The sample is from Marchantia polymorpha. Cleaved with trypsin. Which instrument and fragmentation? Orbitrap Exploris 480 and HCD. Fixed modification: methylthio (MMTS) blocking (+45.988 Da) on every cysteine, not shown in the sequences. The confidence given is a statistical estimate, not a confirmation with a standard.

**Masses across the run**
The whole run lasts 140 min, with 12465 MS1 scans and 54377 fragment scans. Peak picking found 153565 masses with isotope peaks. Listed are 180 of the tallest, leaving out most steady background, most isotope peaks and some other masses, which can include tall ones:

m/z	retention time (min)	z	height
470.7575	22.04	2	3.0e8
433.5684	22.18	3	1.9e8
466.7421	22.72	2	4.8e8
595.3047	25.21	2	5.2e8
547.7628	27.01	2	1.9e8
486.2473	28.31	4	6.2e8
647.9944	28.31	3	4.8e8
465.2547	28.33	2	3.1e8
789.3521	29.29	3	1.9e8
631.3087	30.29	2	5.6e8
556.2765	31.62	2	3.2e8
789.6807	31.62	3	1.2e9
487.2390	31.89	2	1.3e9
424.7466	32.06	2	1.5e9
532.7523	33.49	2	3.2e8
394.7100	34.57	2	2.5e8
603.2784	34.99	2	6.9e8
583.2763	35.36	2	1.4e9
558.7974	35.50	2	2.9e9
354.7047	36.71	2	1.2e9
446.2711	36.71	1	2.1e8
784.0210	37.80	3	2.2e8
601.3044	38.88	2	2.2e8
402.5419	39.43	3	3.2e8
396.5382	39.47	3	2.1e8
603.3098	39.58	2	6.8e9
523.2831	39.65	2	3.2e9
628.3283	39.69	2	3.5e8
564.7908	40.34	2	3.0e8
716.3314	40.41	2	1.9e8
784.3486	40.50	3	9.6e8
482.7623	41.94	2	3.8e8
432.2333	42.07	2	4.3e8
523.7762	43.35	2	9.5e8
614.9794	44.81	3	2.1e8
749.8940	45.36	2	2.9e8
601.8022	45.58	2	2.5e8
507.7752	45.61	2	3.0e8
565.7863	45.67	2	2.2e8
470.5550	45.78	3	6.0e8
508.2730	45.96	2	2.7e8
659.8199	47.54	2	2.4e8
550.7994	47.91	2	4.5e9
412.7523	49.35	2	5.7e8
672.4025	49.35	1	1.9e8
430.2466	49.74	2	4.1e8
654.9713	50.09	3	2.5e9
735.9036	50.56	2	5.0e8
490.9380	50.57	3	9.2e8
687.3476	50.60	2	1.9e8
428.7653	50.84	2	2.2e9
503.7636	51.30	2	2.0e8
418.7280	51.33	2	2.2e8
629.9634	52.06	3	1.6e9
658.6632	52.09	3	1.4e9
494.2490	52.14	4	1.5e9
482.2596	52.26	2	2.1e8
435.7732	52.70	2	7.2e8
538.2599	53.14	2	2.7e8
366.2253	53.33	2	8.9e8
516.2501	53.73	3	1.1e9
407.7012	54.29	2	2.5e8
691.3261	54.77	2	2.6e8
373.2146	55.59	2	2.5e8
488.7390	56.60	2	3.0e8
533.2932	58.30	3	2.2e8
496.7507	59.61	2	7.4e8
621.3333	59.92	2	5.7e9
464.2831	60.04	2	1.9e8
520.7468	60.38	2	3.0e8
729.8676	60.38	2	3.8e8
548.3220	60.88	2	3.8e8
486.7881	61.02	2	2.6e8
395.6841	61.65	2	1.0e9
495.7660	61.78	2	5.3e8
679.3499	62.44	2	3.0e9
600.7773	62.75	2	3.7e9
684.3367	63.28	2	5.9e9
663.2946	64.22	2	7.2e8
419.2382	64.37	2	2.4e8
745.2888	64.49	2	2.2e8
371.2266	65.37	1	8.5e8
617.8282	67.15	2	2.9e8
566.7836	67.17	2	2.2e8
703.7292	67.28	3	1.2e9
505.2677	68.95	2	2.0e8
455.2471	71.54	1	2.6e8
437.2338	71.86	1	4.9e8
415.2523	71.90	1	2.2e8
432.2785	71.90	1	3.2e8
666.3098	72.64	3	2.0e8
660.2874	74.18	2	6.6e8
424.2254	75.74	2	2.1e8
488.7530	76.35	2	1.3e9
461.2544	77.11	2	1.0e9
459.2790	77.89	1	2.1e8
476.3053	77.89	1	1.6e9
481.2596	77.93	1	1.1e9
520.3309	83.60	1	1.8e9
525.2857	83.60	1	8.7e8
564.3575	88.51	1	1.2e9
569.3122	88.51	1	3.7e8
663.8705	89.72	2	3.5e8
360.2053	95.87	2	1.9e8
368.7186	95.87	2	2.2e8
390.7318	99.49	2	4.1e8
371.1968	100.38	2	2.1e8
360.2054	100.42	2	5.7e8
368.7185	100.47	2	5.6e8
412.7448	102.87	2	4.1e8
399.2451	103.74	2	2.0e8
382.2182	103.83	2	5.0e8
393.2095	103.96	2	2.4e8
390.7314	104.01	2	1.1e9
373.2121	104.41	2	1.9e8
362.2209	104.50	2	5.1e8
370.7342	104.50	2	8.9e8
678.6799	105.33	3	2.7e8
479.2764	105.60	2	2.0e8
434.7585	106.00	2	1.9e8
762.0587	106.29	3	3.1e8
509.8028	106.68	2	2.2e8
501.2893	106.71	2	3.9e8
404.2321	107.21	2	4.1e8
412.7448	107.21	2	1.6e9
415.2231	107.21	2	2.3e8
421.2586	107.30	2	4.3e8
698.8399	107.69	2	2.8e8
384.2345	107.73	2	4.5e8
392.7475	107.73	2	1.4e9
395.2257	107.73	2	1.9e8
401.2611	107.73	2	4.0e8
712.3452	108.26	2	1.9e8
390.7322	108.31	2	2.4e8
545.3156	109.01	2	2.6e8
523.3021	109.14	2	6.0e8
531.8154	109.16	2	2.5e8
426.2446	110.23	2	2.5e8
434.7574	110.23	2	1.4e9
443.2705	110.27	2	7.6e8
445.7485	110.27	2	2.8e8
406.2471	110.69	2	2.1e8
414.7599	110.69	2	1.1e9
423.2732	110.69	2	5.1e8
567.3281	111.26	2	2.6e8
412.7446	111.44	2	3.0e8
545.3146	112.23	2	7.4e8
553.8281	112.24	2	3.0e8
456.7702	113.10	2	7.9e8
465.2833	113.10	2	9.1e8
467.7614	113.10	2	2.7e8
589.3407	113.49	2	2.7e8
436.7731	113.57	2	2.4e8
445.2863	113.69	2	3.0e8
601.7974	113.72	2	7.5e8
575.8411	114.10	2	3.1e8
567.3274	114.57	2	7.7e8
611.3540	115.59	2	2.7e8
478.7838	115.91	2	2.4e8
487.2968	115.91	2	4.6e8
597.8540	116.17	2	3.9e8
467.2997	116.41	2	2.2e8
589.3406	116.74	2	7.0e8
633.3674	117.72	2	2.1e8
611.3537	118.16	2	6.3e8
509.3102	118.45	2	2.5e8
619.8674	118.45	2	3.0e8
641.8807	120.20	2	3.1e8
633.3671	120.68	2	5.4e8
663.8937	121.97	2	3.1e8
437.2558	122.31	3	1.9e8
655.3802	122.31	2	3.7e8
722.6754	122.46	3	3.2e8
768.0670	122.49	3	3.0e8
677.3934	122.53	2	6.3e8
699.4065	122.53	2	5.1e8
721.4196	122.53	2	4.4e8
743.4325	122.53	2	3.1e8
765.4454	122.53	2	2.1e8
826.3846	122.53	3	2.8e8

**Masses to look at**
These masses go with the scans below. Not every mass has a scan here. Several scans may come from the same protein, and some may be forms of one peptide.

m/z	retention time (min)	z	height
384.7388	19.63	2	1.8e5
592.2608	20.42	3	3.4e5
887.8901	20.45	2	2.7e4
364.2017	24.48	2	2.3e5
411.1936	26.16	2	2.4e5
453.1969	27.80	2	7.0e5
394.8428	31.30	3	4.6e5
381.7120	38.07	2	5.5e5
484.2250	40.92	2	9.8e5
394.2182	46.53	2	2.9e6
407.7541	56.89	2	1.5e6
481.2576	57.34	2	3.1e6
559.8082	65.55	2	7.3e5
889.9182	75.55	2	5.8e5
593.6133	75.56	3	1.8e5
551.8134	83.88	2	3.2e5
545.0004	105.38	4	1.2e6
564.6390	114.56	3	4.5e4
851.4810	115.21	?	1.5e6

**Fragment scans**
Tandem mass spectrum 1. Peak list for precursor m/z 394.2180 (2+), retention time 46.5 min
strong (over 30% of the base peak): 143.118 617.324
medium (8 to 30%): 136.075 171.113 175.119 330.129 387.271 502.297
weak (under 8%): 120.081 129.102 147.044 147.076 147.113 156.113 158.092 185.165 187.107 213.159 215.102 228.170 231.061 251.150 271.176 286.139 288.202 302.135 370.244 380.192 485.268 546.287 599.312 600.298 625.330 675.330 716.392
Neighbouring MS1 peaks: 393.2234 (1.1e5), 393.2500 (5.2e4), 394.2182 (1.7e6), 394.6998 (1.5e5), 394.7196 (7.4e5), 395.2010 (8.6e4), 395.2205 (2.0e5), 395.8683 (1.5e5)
Peptide: AVDDVLR
Confidence in the match: secure, 99%
Interpreted peaks: 143.118 -> a2+; 158.092 -> y1-NH3+; 171.113 -> b2+; 175.119 -> y1+; 185.165 -> internal-VL-CO; 187.107 -> internal-VD-CO; 213.159 -> internal-VL; 215.102 -> internal-VD; 231.061 -> internal-DD; 271.176 -> y2-NH3+; 286.139 -> b3+; 288.202 -> y2+; 330.129 -> internal-VDD; 370.244 -> y3-NH3+; 387.271 -> y3+; 485.268 -> y4-NH3+; 502.297 -> y4+; 599.312 -> y5-H2O+; 600.298 -> y5-NH3+; 617.324 -> y5+; 716.392 -> y6+

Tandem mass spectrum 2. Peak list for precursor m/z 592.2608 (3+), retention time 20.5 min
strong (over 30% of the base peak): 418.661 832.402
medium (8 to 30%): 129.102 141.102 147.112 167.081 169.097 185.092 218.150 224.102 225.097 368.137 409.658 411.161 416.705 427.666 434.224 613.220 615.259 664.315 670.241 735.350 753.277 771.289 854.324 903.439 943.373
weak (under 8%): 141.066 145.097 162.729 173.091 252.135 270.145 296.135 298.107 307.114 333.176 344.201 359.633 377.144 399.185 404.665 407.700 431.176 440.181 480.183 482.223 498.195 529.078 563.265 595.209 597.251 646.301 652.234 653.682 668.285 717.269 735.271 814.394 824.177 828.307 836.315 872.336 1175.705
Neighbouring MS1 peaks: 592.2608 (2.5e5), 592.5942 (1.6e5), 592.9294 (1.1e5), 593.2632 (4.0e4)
Peptide: HSADSDGTTAPATETDAK
Confidence in the match: secure, 99%
Interpreted peaks: 129.102 -> y1-H2O+; 141.102 -> internal-AP-CO; 145.097 -> internal-TA-CO; 147.112 -> y1+; 169.097 -> internal-AP; 173.091 -> internal-TA; 218.150 -> y2+; 225.097 -> b2+; 252.135 -> internal-TAP-H2O; 270.145 -> internal-TAP; 296.135 -> b3+; 298.107 -> b6-H2O++; 307.114 -> b6++; 333.176 -> y3+; 377.144 -> b8-H2O++; 399.185 -> internal-PATE; 407.700 -> y8-H2O++; 411.161 -> b4+; 416.705 -> y8++; 427.666 -> b9-H2O++; 434.224 -> y4+; 480.183 -> b5-H2O+; 498.195 -> b5+; 563.265 -> y5+; 595.209 -> b6-H2O+; 613.220 -> b6+; 615.259 -> internal-PATETD; 646.301 -> y6-H2O+; 652.234 -> b7-H2O+; 664.315 -> y6+; 670.241 -> b7+; 735.350 -> y7+; 753.277 -> b8-H2O+; 771.289 -> b8+; 814.394 -> y8-H2O+; 832.402 -> y8+; 854.324 -> b9-H2O+; 872.336 -> b9+; 903.439 -> y9+; 943.373 -> b10+

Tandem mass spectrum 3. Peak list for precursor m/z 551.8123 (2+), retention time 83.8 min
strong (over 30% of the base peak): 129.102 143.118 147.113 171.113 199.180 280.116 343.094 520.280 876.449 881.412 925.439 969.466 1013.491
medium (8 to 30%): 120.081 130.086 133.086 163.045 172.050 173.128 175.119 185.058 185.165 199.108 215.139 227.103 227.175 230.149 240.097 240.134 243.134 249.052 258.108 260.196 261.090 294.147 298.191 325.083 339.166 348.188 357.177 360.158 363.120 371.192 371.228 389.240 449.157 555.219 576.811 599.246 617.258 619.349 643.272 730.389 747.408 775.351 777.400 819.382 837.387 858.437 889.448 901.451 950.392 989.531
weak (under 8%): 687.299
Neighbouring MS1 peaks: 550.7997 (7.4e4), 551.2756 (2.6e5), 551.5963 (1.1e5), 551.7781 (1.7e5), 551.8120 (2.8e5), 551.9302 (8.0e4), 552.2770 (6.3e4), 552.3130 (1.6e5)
Peptide: LLEQVMELK
Confidence in the match: secure, 99%
Interpreted peaks: 129.102 -> y1-H2O+; 130.086 -> y1-NH3+; 147.113 -> y1+; 199.180 -> a2+; 227.175 -> b2+; 260.196 -> y2+; 339.166 -> internal-EQV-H2O; 357.177 -> internal-EQV; 360.158 -> internal-VME; 371.192 -> internal-LEQ; 371.228 -> y3-H2O+; 389.240 -> y3+; 520.280 -> y4+; 619.349 -> y5+; 747.408 -> y6+; 858.437 -> y7-H2O+; 876.449 -> y7+; 989.531 -> y8+

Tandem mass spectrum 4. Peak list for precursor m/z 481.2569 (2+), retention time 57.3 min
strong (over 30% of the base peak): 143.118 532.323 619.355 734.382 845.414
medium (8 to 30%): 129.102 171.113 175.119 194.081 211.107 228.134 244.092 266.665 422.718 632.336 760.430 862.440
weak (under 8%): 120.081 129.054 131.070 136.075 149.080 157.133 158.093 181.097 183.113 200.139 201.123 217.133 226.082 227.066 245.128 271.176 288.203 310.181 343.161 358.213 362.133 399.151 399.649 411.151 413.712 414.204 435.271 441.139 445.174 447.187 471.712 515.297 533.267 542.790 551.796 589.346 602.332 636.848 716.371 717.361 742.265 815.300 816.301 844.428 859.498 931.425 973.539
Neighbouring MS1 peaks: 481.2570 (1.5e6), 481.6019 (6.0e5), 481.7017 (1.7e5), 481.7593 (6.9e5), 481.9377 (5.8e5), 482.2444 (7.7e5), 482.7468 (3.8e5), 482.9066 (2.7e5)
Peptide: VQDSPFLR
Confidence in the match: secure, 99%
Interpreted peaks: 120.081 -> imm(F); 158.093 -> y1-NH3+; 175.119 -> y1+; 200.139 -> a2+; 211.107 -> b2-NH3+; 217.133 -> internal-PF-CO; 228.134 -> b2+; 244.092 -> internal-QD; 245.128 -> internal-PF; 266.665 -> y4++; 271.176 -> y2-NH3+; 288.203 -> y2+; 310.181 -> y5++; 343.161 -> b3+; 358.213 -> internal-PFL; 422.718 -> y7-H2O++; 435.271 -> y3+; 447.187 -> internal-DSPF; 515.297 -> y4-NH3+; 532.323 -> y4+; 602.332 -> y5-NH3+; 619.355 -> y5+; 716.371 -> y6-H2O+; 717.361 -> y6-NH3+; 734.382 -> y6+; 844.428 -> y7-H2O+; 845.414 -> y7-NH3+; 862.440 -> y7+
Probable second peptide in the scan: GLGLENVKVETQR/3 at m/z 481.60, with 171.113 -> b2+; 533.267 -> y4+; 632.336 -> y5+; 760.430 -> y6+; 859.498 -> y7+; 973.539 -> y8+

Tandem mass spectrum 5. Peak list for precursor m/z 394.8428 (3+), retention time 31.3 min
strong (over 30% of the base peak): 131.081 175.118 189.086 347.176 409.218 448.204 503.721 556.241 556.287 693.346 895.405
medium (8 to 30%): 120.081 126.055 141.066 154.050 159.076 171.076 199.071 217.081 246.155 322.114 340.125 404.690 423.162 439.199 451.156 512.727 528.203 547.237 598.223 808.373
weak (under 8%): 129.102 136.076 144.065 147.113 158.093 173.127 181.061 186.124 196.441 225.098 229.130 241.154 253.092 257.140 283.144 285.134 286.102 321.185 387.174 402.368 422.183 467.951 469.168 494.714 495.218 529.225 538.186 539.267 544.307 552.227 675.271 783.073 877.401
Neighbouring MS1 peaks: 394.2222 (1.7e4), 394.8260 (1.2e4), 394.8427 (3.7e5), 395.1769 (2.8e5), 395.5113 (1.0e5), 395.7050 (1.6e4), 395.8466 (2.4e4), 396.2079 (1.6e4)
Peptide: ASESDHFYAR
Confidence in the match: secure, 99%
Interpreted peaks: 120.081 -> imm(F); 131.081 -> a2+; 136.076 -> imm(Y); 141.066 -> b2-H2O+; 158.093 -> y1-NH3+; 159.076 -> b2+; 175.118 -> y1+; 189.086 -> internal-SE-CO; 199.071 -> internal-SE-H2O; 217.081 -> internal-SE; 225.098 -> internal-DH-CO; 229.130 -> y2-NH3+; 246.155 -> y2+; 253.092 -> internal-DH; 257.140 -> internal-HF-CO; 285.134 -> internal-HF; 322.114 -> internal-SDH-H2O; 340.125 -> internal-SDH; 347.176 -> y5++; 404.690 -> y6++; 409.218 -> y3+; 439.199 -> y7-H2O++; 448.204 -> y7++; 469.168 -> internal-ESDH; 503.721 -> y8-H2O++; 512.727 -> y8++; 547.237 -> y9-H2O++; 556.241 -> y9++; 556.287 -> y4+; 693.346 -> y5+; 808.373 -> y6+; 877.401 -> y7-H2O+; 895.405 -> y7+

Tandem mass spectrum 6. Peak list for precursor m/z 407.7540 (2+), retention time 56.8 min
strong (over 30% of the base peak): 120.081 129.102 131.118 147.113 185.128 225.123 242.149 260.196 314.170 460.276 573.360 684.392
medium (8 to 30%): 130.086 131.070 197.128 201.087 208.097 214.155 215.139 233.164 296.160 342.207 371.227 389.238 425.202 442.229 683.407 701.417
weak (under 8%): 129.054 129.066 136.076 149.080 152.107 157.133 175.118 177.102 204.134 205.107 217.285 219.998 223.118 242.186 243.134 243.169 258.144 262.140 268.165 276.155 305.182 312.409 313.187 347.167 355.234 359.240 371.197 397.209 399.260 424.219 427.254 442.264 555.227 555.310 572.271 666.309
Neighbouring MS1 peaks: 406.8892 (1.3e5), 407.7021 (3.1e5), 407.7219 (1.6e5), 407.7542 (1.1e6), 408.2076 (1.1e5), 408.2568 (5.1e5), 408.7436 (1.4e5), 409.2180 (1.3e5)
Peptide: LQLAEIK
Confidence in the match: secure, 99%
Interpreted peaks: 129.102 -> y1-H2O+; 130.086 -> y1-NH3+; 147.113 -> y1+; 157.133 -> internal-LA-CO; 185.128 -> internal-LA; 201.087 -> internal-AE; 214.155 -> a2+; 215.139 -> internal-EI-CO; 225.123 -> b2-NH3+; 242.149 -> b2+; 242.186 -> y2-H2O+; 243.134 -> internal-EI; 243.169 -> y2-NH3+; 260.196 -> y2+; 296.160 -> internal-LAE-H2O; 313.187 -> internal-QLA; 314.170 -> internal-LAE; 342.207 -> y6-H2O++; 355.234 -> b3+; 371.227 -> y3-H2O+; 389.238 -> y3+; 427.254 -> internal-LAEI; 442.229 -> internal-QLAE; 442.264 -> y4-H2O+; 460.276 -> y4+; 555.310 -> b5+; 573.360 -> y5+; 683.407 -> y6-H2O+; 684.392 -> y6-NH3+; 701.417 -> y6+

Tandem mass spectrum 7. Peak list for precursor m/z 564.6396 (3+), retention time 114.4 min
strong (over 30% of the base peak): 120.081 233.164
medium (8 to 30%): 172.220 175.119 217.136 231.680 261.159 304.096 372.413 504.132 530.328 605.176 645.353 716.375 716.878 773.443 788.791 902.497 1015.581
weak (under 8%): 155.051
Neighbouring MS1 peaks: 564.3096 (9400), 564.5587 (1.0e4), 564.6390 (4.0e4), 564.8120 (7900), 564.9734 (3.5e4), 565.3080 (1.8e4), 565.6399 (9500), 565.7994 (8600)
Peptide: FLMGDLLEKDELIR
Confidence in the match: secure, 98%
Interpreted peaks: 120.081 -> imm(F); 175.119 -> y1+; 233.164 -> a2+; 261.159 -> b2+; 304.096 -> internal-MGD; 530.328 -> y4+; 645.353 -> y5+; 716.375 -> y12++; 716.878 -> y12++ M+1; 773.443 -> y6+; 902.497 -> y7+; 1015.581 -> y8+

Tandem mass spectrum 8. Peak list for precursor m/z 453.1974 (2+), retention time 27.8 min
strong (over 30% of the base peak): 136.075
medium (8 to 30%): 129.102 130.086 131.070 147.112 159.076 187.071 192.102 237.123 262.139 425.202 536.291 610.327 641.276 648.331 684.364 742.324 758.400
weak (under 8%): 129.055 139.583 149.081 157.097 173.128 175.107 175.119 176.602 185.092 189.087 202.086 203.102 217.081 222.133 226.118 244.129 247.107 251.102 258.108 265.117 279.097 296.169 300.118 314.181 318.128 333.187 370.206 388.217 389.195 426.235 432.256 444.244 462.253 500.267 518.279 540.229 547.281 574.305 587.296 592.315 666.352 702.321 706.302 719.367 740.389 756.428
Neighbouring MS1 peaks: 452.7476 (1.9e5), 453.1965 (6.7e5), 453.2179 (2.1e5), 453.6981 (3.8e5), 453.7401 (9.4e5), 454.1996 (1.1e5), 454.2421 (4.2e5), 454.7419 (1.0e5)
Peptide: YTTDYDK
Confidence in the match: secure, 99%
Interpreted peaks: 129.102 -> y1-H2O+; 130.086 -> y1-NH3+; 136.075 -> imm(Y); 147.112 -> y1+; 175.107 -> internal-TT-CO; 185.092 -> internal-TT-H2O; 189.087 -> internal-TD-CO; 203.102 -> internal-TT; 217.081 -> internal-TD; 237.123 -> a2+; 244.129 -> y2-H2O+; 247.107 -> b2-H2O+; 251.102 -> internal-DY-CO; 262.139 -> y2+; 265.117 -> b2+; 279.097 -> internal-DY; 300.118 -> internal-TTD-H2O; 318.128 -> internal-TTD; 425.202 -> y3+; 540.229 -> y4+; 641.276 -> y5+; 742.324 -> y6+

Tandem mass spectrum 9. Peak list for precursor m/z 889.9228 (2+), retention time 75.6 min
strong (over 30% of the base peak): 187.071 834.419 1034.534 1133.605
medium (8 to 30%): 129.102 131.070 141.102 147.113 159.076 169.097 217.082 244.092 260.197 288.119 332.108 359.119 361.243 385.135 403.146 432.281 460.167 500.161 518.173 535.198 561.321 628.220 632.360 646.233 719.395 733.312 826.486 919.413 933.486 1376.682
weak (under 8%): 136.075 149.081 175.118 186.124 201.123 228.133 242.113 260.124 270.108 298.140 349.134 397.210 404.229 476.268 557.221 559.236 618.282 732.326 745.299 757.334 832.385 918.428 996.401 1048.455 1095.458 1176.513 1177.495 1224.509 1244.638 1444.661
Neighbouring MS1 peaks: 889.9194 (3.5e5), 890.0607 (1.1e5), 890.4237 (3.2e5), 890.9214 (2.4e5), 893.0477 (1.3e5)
Peptide: DATDDQVTVDSAEATLK
Confidence in the match: probable, 90%
Interpreted peaks: 129.102 -> y1-H2O+; 147.113 -> y1+; 159.076 -> a2+; 187.071 -> b2+; 201.123 -> internal-VT; 217.082 -> internal-TD; 228.133 -> internal-QV; 244.092 -> internal-DQ; 260.124 -> a3+; 260.197 -> y2+; 270.108 -> b3-H2O+; 288.119 -> b3+; 332.108 -> internal-TDD; 359.119 -> internal-DDQ; 361.243 -> y3+; 385.135 -> b4-H2O+; 403.146 -> b4+; 432.281 -> y4+; 460.167 -> internal-TDDQ; 500.161 -> b5-H2O+; 518.173 -> b5+; 561.321 -> y5+; 628.220 -> b6-H2O+; 632.360 -> y6+; 646.233 -> b6+; 719.395 -> y7+; 745.299 -> b7+; 834.419 -> y8+; 933.486 -> y9+; 1034.534 -> y10+; 1133.605 -> y11+; 1244.638 -> y12-NH3+; 1376.682 -> y13+

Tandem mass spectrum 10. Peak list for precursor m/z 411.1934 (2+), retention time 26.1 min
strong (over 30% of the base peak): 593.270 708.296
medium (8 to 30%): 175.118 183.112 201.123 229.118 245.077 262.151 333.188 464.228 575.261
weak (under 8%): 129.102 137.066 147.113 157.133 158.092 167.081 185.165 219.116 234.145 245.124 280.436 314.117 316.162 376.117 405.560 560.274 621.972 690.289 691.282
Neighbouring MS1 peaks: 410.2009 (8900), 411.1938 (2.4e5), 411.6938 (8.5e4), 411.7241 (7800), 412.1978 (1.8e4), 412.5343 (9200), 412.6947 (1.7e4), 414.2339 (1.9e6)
Peptide: IDEMASR
Confidence in the match: secure, 99%
Interpreted peaks: 158.092 -> y1-NH3+; 175.118 -> y1+; 201.123 -> a2+; 229.118 -> b2+; 245.077 -> internal-DE; 245.124 -> y2-NH3+; 262.151 -> y2+; 316.162 -> y3-NH3+; 333.188 -> y3+; 376.117 -> internal-DEM; 464.228 -> y4+; 575.261 -> y5-H2O+; 593.270 -> y5+; 690.289 -> y6-H2O+; 708.296 -> y6+

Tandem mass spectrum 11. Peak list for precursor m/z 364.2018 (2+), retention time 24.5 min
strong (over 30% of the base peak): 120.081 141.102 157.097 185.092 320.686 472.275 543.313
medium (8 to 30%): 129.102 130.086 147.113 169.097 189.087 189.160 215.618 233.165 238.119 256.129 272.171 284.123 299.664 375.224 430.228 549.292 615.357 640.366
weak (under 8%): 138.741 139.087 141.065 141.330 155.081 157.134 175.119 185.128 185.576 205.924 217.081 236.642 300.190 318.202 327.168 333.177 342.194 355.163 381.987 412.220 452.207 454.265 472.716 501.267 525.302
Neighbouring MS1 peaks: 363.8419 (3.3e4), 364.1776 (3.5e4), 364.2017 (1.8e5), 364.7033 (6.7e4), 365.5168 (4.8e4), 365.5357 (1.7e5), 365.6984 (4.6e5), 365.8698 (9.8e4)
Peptide: SPADLPK
Confidence in the match: uncertain, 45%
Interpreted peaks: 129.102 -> y1-H2O+; 130.086 -> y1-NH3+; 141.102 -> internal-PA-CO; 147.113 -> y1+; 157.097 -> a2+; 169.097 -> internal-PA; 185.092 -> b2+; 236.642 -> y4++; 238.119 -> b3-H2O+; 256.129 -> b3+; 284.123 -> internal-PAD; 320.686 -> y6++; 454.265 -> y4-H2O+; 472.275 -> y4+; 525.302 -> y5-H2O+; 543.313 -> y5+; 640.366 -> y6+

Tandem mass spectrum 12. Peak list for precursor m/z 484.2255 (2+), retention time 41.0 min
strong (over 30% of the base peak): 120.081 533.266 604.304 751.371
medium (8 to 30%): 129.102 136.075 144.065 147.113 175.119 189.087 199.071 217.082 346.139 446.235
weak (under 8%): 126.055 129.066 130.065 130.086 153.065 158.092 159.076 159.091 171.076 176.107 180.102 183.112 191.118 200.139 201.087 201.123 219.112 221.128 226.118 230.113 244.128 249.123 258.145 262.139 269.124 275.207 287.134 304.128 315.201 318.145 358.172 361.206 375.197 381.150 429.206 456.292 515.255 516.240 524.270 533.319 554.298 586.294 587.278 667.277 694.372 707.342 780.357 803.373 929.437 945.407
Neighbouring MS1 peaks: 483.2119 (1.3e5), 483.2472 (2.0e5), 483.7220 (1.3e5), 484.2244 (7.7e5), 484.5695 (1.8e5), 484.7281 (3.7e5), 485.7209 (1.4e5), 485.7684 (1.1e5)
Peptide: DTFASAAER
Confidence in the match: secure, 99%
Interpreted peaks: 120.081 -> imm(F); 158.092 -> y1-NH3+; 159.076 -> internal-AS; 175.119 -> y1+; 189.087 -> a2+; 191.118 -> internal-FA-CO; 199.071 -> b2-H2O+; 201.087 -> internal-AE; 217.082 -> b2+; 219.112 -> internal-FA; 221.128 -> internal-TF-CO; 230.113 -> internal-ASA; 249.123 -> internal-TF; 287.134 -> y2-NH3+; 346.139 -> b3-H2O+; 358.172 -> y3-NH3+; 375.197 -> y3+; 429.206 -> y4-NH3+; 446.235 -> y4+; 515.255 -> y5-H2O+; 516.240 -> y5-NH3+; 533.266 -> y5+; 586.294 -> y6-H2O+; 587.278 -> y6-NH3+; 604.304 -> y6+; 751.371 -> y7+

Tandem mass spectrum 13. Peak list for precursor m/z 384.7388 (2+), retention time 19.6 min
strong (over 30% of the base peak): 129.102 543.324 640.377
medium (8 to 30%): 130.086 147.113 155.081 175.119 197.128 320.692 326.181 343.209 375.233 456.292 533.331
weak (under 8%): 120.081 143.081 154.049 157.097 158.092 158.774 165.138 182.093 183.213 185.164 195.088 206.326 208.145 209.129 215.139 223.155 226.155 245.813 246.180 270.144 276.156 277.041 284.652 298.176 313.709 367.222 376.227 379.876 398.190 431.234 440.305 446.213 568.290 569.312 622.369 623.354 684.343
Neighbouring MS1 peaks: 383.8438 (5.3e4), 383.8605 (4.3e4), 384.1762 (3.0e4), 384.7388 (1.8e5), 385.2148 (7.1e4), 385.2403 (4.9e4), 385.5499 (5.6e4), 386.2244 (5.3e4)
Peptide: KPSLPAR
Confidence in the match: probable, 90%
Interpreted peaks: 158.092 -> y1-NH3+; 175.119 -> y1+; 208.145 -> b2-H2O+; 209.129 -> b2-NH3+; 226.155 -> b2+; 298.176 -> internal-PSL; 320.692 -> y6++; 326.181 -> y3-NH3+; 343.209 -> y3+; 376.227 -> prec-NH3++; 456.292 -> y4+; 543.324 -> y5+; 622.369 -> y6-H2O+; 623.354 -> y6-NH3+; 640.377 -> y6+

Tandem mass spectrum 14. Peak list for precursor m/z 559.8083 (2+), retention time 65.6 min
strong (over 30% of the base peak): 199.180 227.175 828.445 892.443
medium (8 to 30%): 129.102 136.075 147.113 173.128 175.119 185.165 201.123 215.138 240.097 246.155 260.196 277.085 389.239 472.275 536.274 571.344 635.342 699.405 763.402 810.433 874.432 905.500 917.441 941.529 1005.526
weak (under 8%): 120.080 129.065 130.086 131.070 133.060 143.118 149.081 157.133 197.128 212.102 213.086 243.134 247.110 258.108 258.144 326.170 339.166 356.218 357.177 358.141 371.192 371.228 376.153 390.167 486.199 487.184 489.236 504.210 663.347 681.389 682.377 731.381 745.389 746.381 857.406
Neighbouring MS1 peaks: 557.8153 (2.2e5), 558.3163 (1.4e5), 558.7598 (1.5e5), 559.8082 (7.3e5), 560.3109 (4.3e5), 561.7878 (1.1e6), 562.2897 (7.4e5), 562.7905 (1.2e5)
Compared with scan 3, this peptide measures about 15.99 Da heavier. Recurring here: scan 3's b2+, y1+, y2+ and y3+. Shifted by that mass: scan 3's y4+ to 536.274, y5+ to 635.342, y6+ to 763.402, y7+ to 892.443, y8+ to 1005.526.
Peptide: LLEQVM[Oxidation]ELK
Confidence in the match: secure, 99%
Interpreted peaks: 129.102 -> y1-H2O+; 130.086 -> y1-NH3+; 147.113 -> y1+; 199.180 -> a2+; 215.138 -> internal-LE-CO; 227.175 -> b2+; 240.097 -> internal-EQ-H2O; 243.134 -> internal-LE; 247.110 -> internal-VM[Oxidation]; 258.108 -> internal-EQ; 260.196 -> y2+; 277.085 -> internal-M[Oxidation]E; 339.166 -> internal-EQV-H2O; 356.218 -> b3+; 357.177 -> internal-EQV; 358.141 -> internal-VM[Oxidation]E-H2O; 371.192 -> internal-LEQ; 371.228 -> y3-H2O+; 376.153 -> internal-VM[Oxidation]E; 389.239 -> y3+; 390.167 -> internal-M[Oxidation]EL; 472.275 -> y4-CH4SO+; 489.236 -> internal-VM[Oxidation]EL; 504.210 -> internal-EQVM[Oxidation]; 536.274 -> y4+; 571.344 -> y5-CH4SO+; 635.342 -> y5+; 699.405 -> y6-CH4SO+; 745.389 -> y6-H2O+; 746.381 -> y6-NH3+; 763.402 -> y6+; 828.445 -> y7-CH4SO+; 874.432 -> y7-H2O+; 892.443 -> y7+; 941.529 -> y8-CH4SO+; 1005.526 -> y8+

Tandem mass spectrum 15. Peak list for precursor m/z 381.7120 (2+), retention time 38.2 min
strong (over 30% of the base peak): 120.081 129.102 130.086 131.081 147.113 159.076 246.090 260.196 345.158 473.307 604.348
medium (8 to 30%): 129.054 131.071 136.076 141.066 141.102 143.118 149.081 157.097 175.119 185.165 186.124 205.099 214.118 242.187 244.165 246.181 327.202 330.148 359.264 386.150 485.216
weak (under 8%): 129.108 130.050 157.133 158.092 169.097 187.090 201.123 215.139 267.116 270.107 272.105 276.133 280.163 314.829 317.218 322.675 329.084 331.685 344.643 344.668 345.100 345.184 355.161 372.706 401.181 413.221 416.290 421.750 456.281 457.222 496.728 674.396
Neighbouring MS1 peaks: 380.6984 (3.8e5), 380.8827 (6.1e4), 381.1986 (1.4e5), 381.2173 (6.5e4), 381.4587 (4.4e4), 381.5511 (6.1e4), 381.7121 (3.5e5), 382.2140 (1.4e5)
Peptide: GTMNVLK
Confidence in the match: probable, 95%
Interpreted peaks: 129.102 -> y1-H2O+; 130.086 -> y1-NH3+; 131.081 -> a2+; 141.066 -> b2-H2O+; 147.113 -> y1+; 159.076 -> b2+; 186.124 -> internal-NV-CO; 214.118 -> internal-NV; 242.187 -> y2-H2O+; 246.090 -> internal-MN; 260.196 -> y2+; 272.105 -> b3-H2O+; 327.202 -> internal-NVL; 345.158 -> internal-MNV; 359.264 -> y3+; 372.706 -> prec-H2O++; 386.150 -> b4-H2O+; 456.281 -> y4-NH3+; 473.307 -> y4+; 485.216 -> b5-H2O+; 604.348 -> y5+

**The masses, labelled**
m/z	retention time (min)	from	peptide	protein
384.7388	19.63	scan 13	KPSLPAR	-
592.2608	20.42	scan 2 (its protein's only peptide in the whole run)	HSADSDGTTAPATETDAK	Bidirectional sugar transporter SWEET (A0AAF6B6G1) (rests on one peptide)
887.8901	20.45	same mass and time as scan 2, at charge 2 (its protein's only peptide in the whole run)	HSADSDGTTAPATETDAK	Bidirectional sugar transporter SWEET (A0AAF6B6G1) (rests on one peptide)
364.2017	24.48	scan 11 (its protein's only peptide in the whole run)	SPADLPK (only a guess)	Uncharacterized protein (A0A2R6XFJ4), if the peptide is right (rests on one peptide)
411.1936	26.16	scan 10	IDEMASR	Uncharacterized protein (A0AAF6B1R3)
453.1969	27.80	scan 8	YTTDYDK	Chlorophyll a-b binding protein, chloroplastic (A0A176VZD6)
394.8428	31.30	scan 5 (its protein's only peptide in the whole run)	ASESDHFYAR	U3 small nucleolar RNA-associated protein 15 C-terminal domain-containing protein (A0A176VHU1) (rests on one peptide)
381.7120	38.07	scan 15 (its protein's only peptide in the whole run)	GTMNVLK	NAD-dependent epimerase/dehydratase domain-containing protein (A0A176VXW8) (rests on one peptide)
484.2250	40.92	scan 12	DTFASAAER	Proteasome subunit beta (A0A176VI70)
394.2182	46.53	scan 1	AVDDVLR	Uncharacterized protein (A0AAF6B1R3)
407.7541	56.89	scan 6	LQLAEIK	Chlorophyll a-b binding protein, chloroplastic (A0A176VZD6)
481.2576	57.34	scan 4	VQDSPFLR	Uncharacterized protein (A0AAF6B1R3)
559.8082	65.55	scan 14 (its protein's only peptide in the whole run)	LLEQVM[Oxidation]ELK	Uncharacterized protein (A0AAF6BJG4) (rests on one peptide)
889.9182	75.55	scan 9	DATDDQVTVDSAEATLK	isocitrate dehydrogenase (NADP(+)) (A0A176VVJ8)
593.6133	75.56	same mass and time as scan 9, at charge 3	DATDDQVTVDSAEATLK	isocitrate dehydrogenase (NADP(+)) (A0A176VVJ8)
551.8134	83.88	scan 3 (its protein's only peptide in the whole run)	LLEQVMELK	Uncharacterized protein (A0AAF6BJG4) (rests on one peptide)
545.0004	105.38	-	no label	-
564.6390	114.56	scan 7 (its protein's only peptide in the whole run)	FLMGDLLEKDELIR	Uncharacterized protein (A0A176VML5) (rests on one peptide)
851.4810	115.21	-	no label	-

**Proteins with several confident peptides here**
- Scans 1, 4 and 10: 3 peptides of Uncharacterized protein (Mp_3g17240, A0AAF6B1R3). These scans cover residues 19-26, 93-99 and 106-112 of its 273 residues.
- Scans 6 and 8: 2 peptides of Chlorophyll a-b binding protein, chloroplastic (AXG93_3457s1140, A0A176VZD6). These scans cover residues 225-231 and 235-241 of its 269 residues.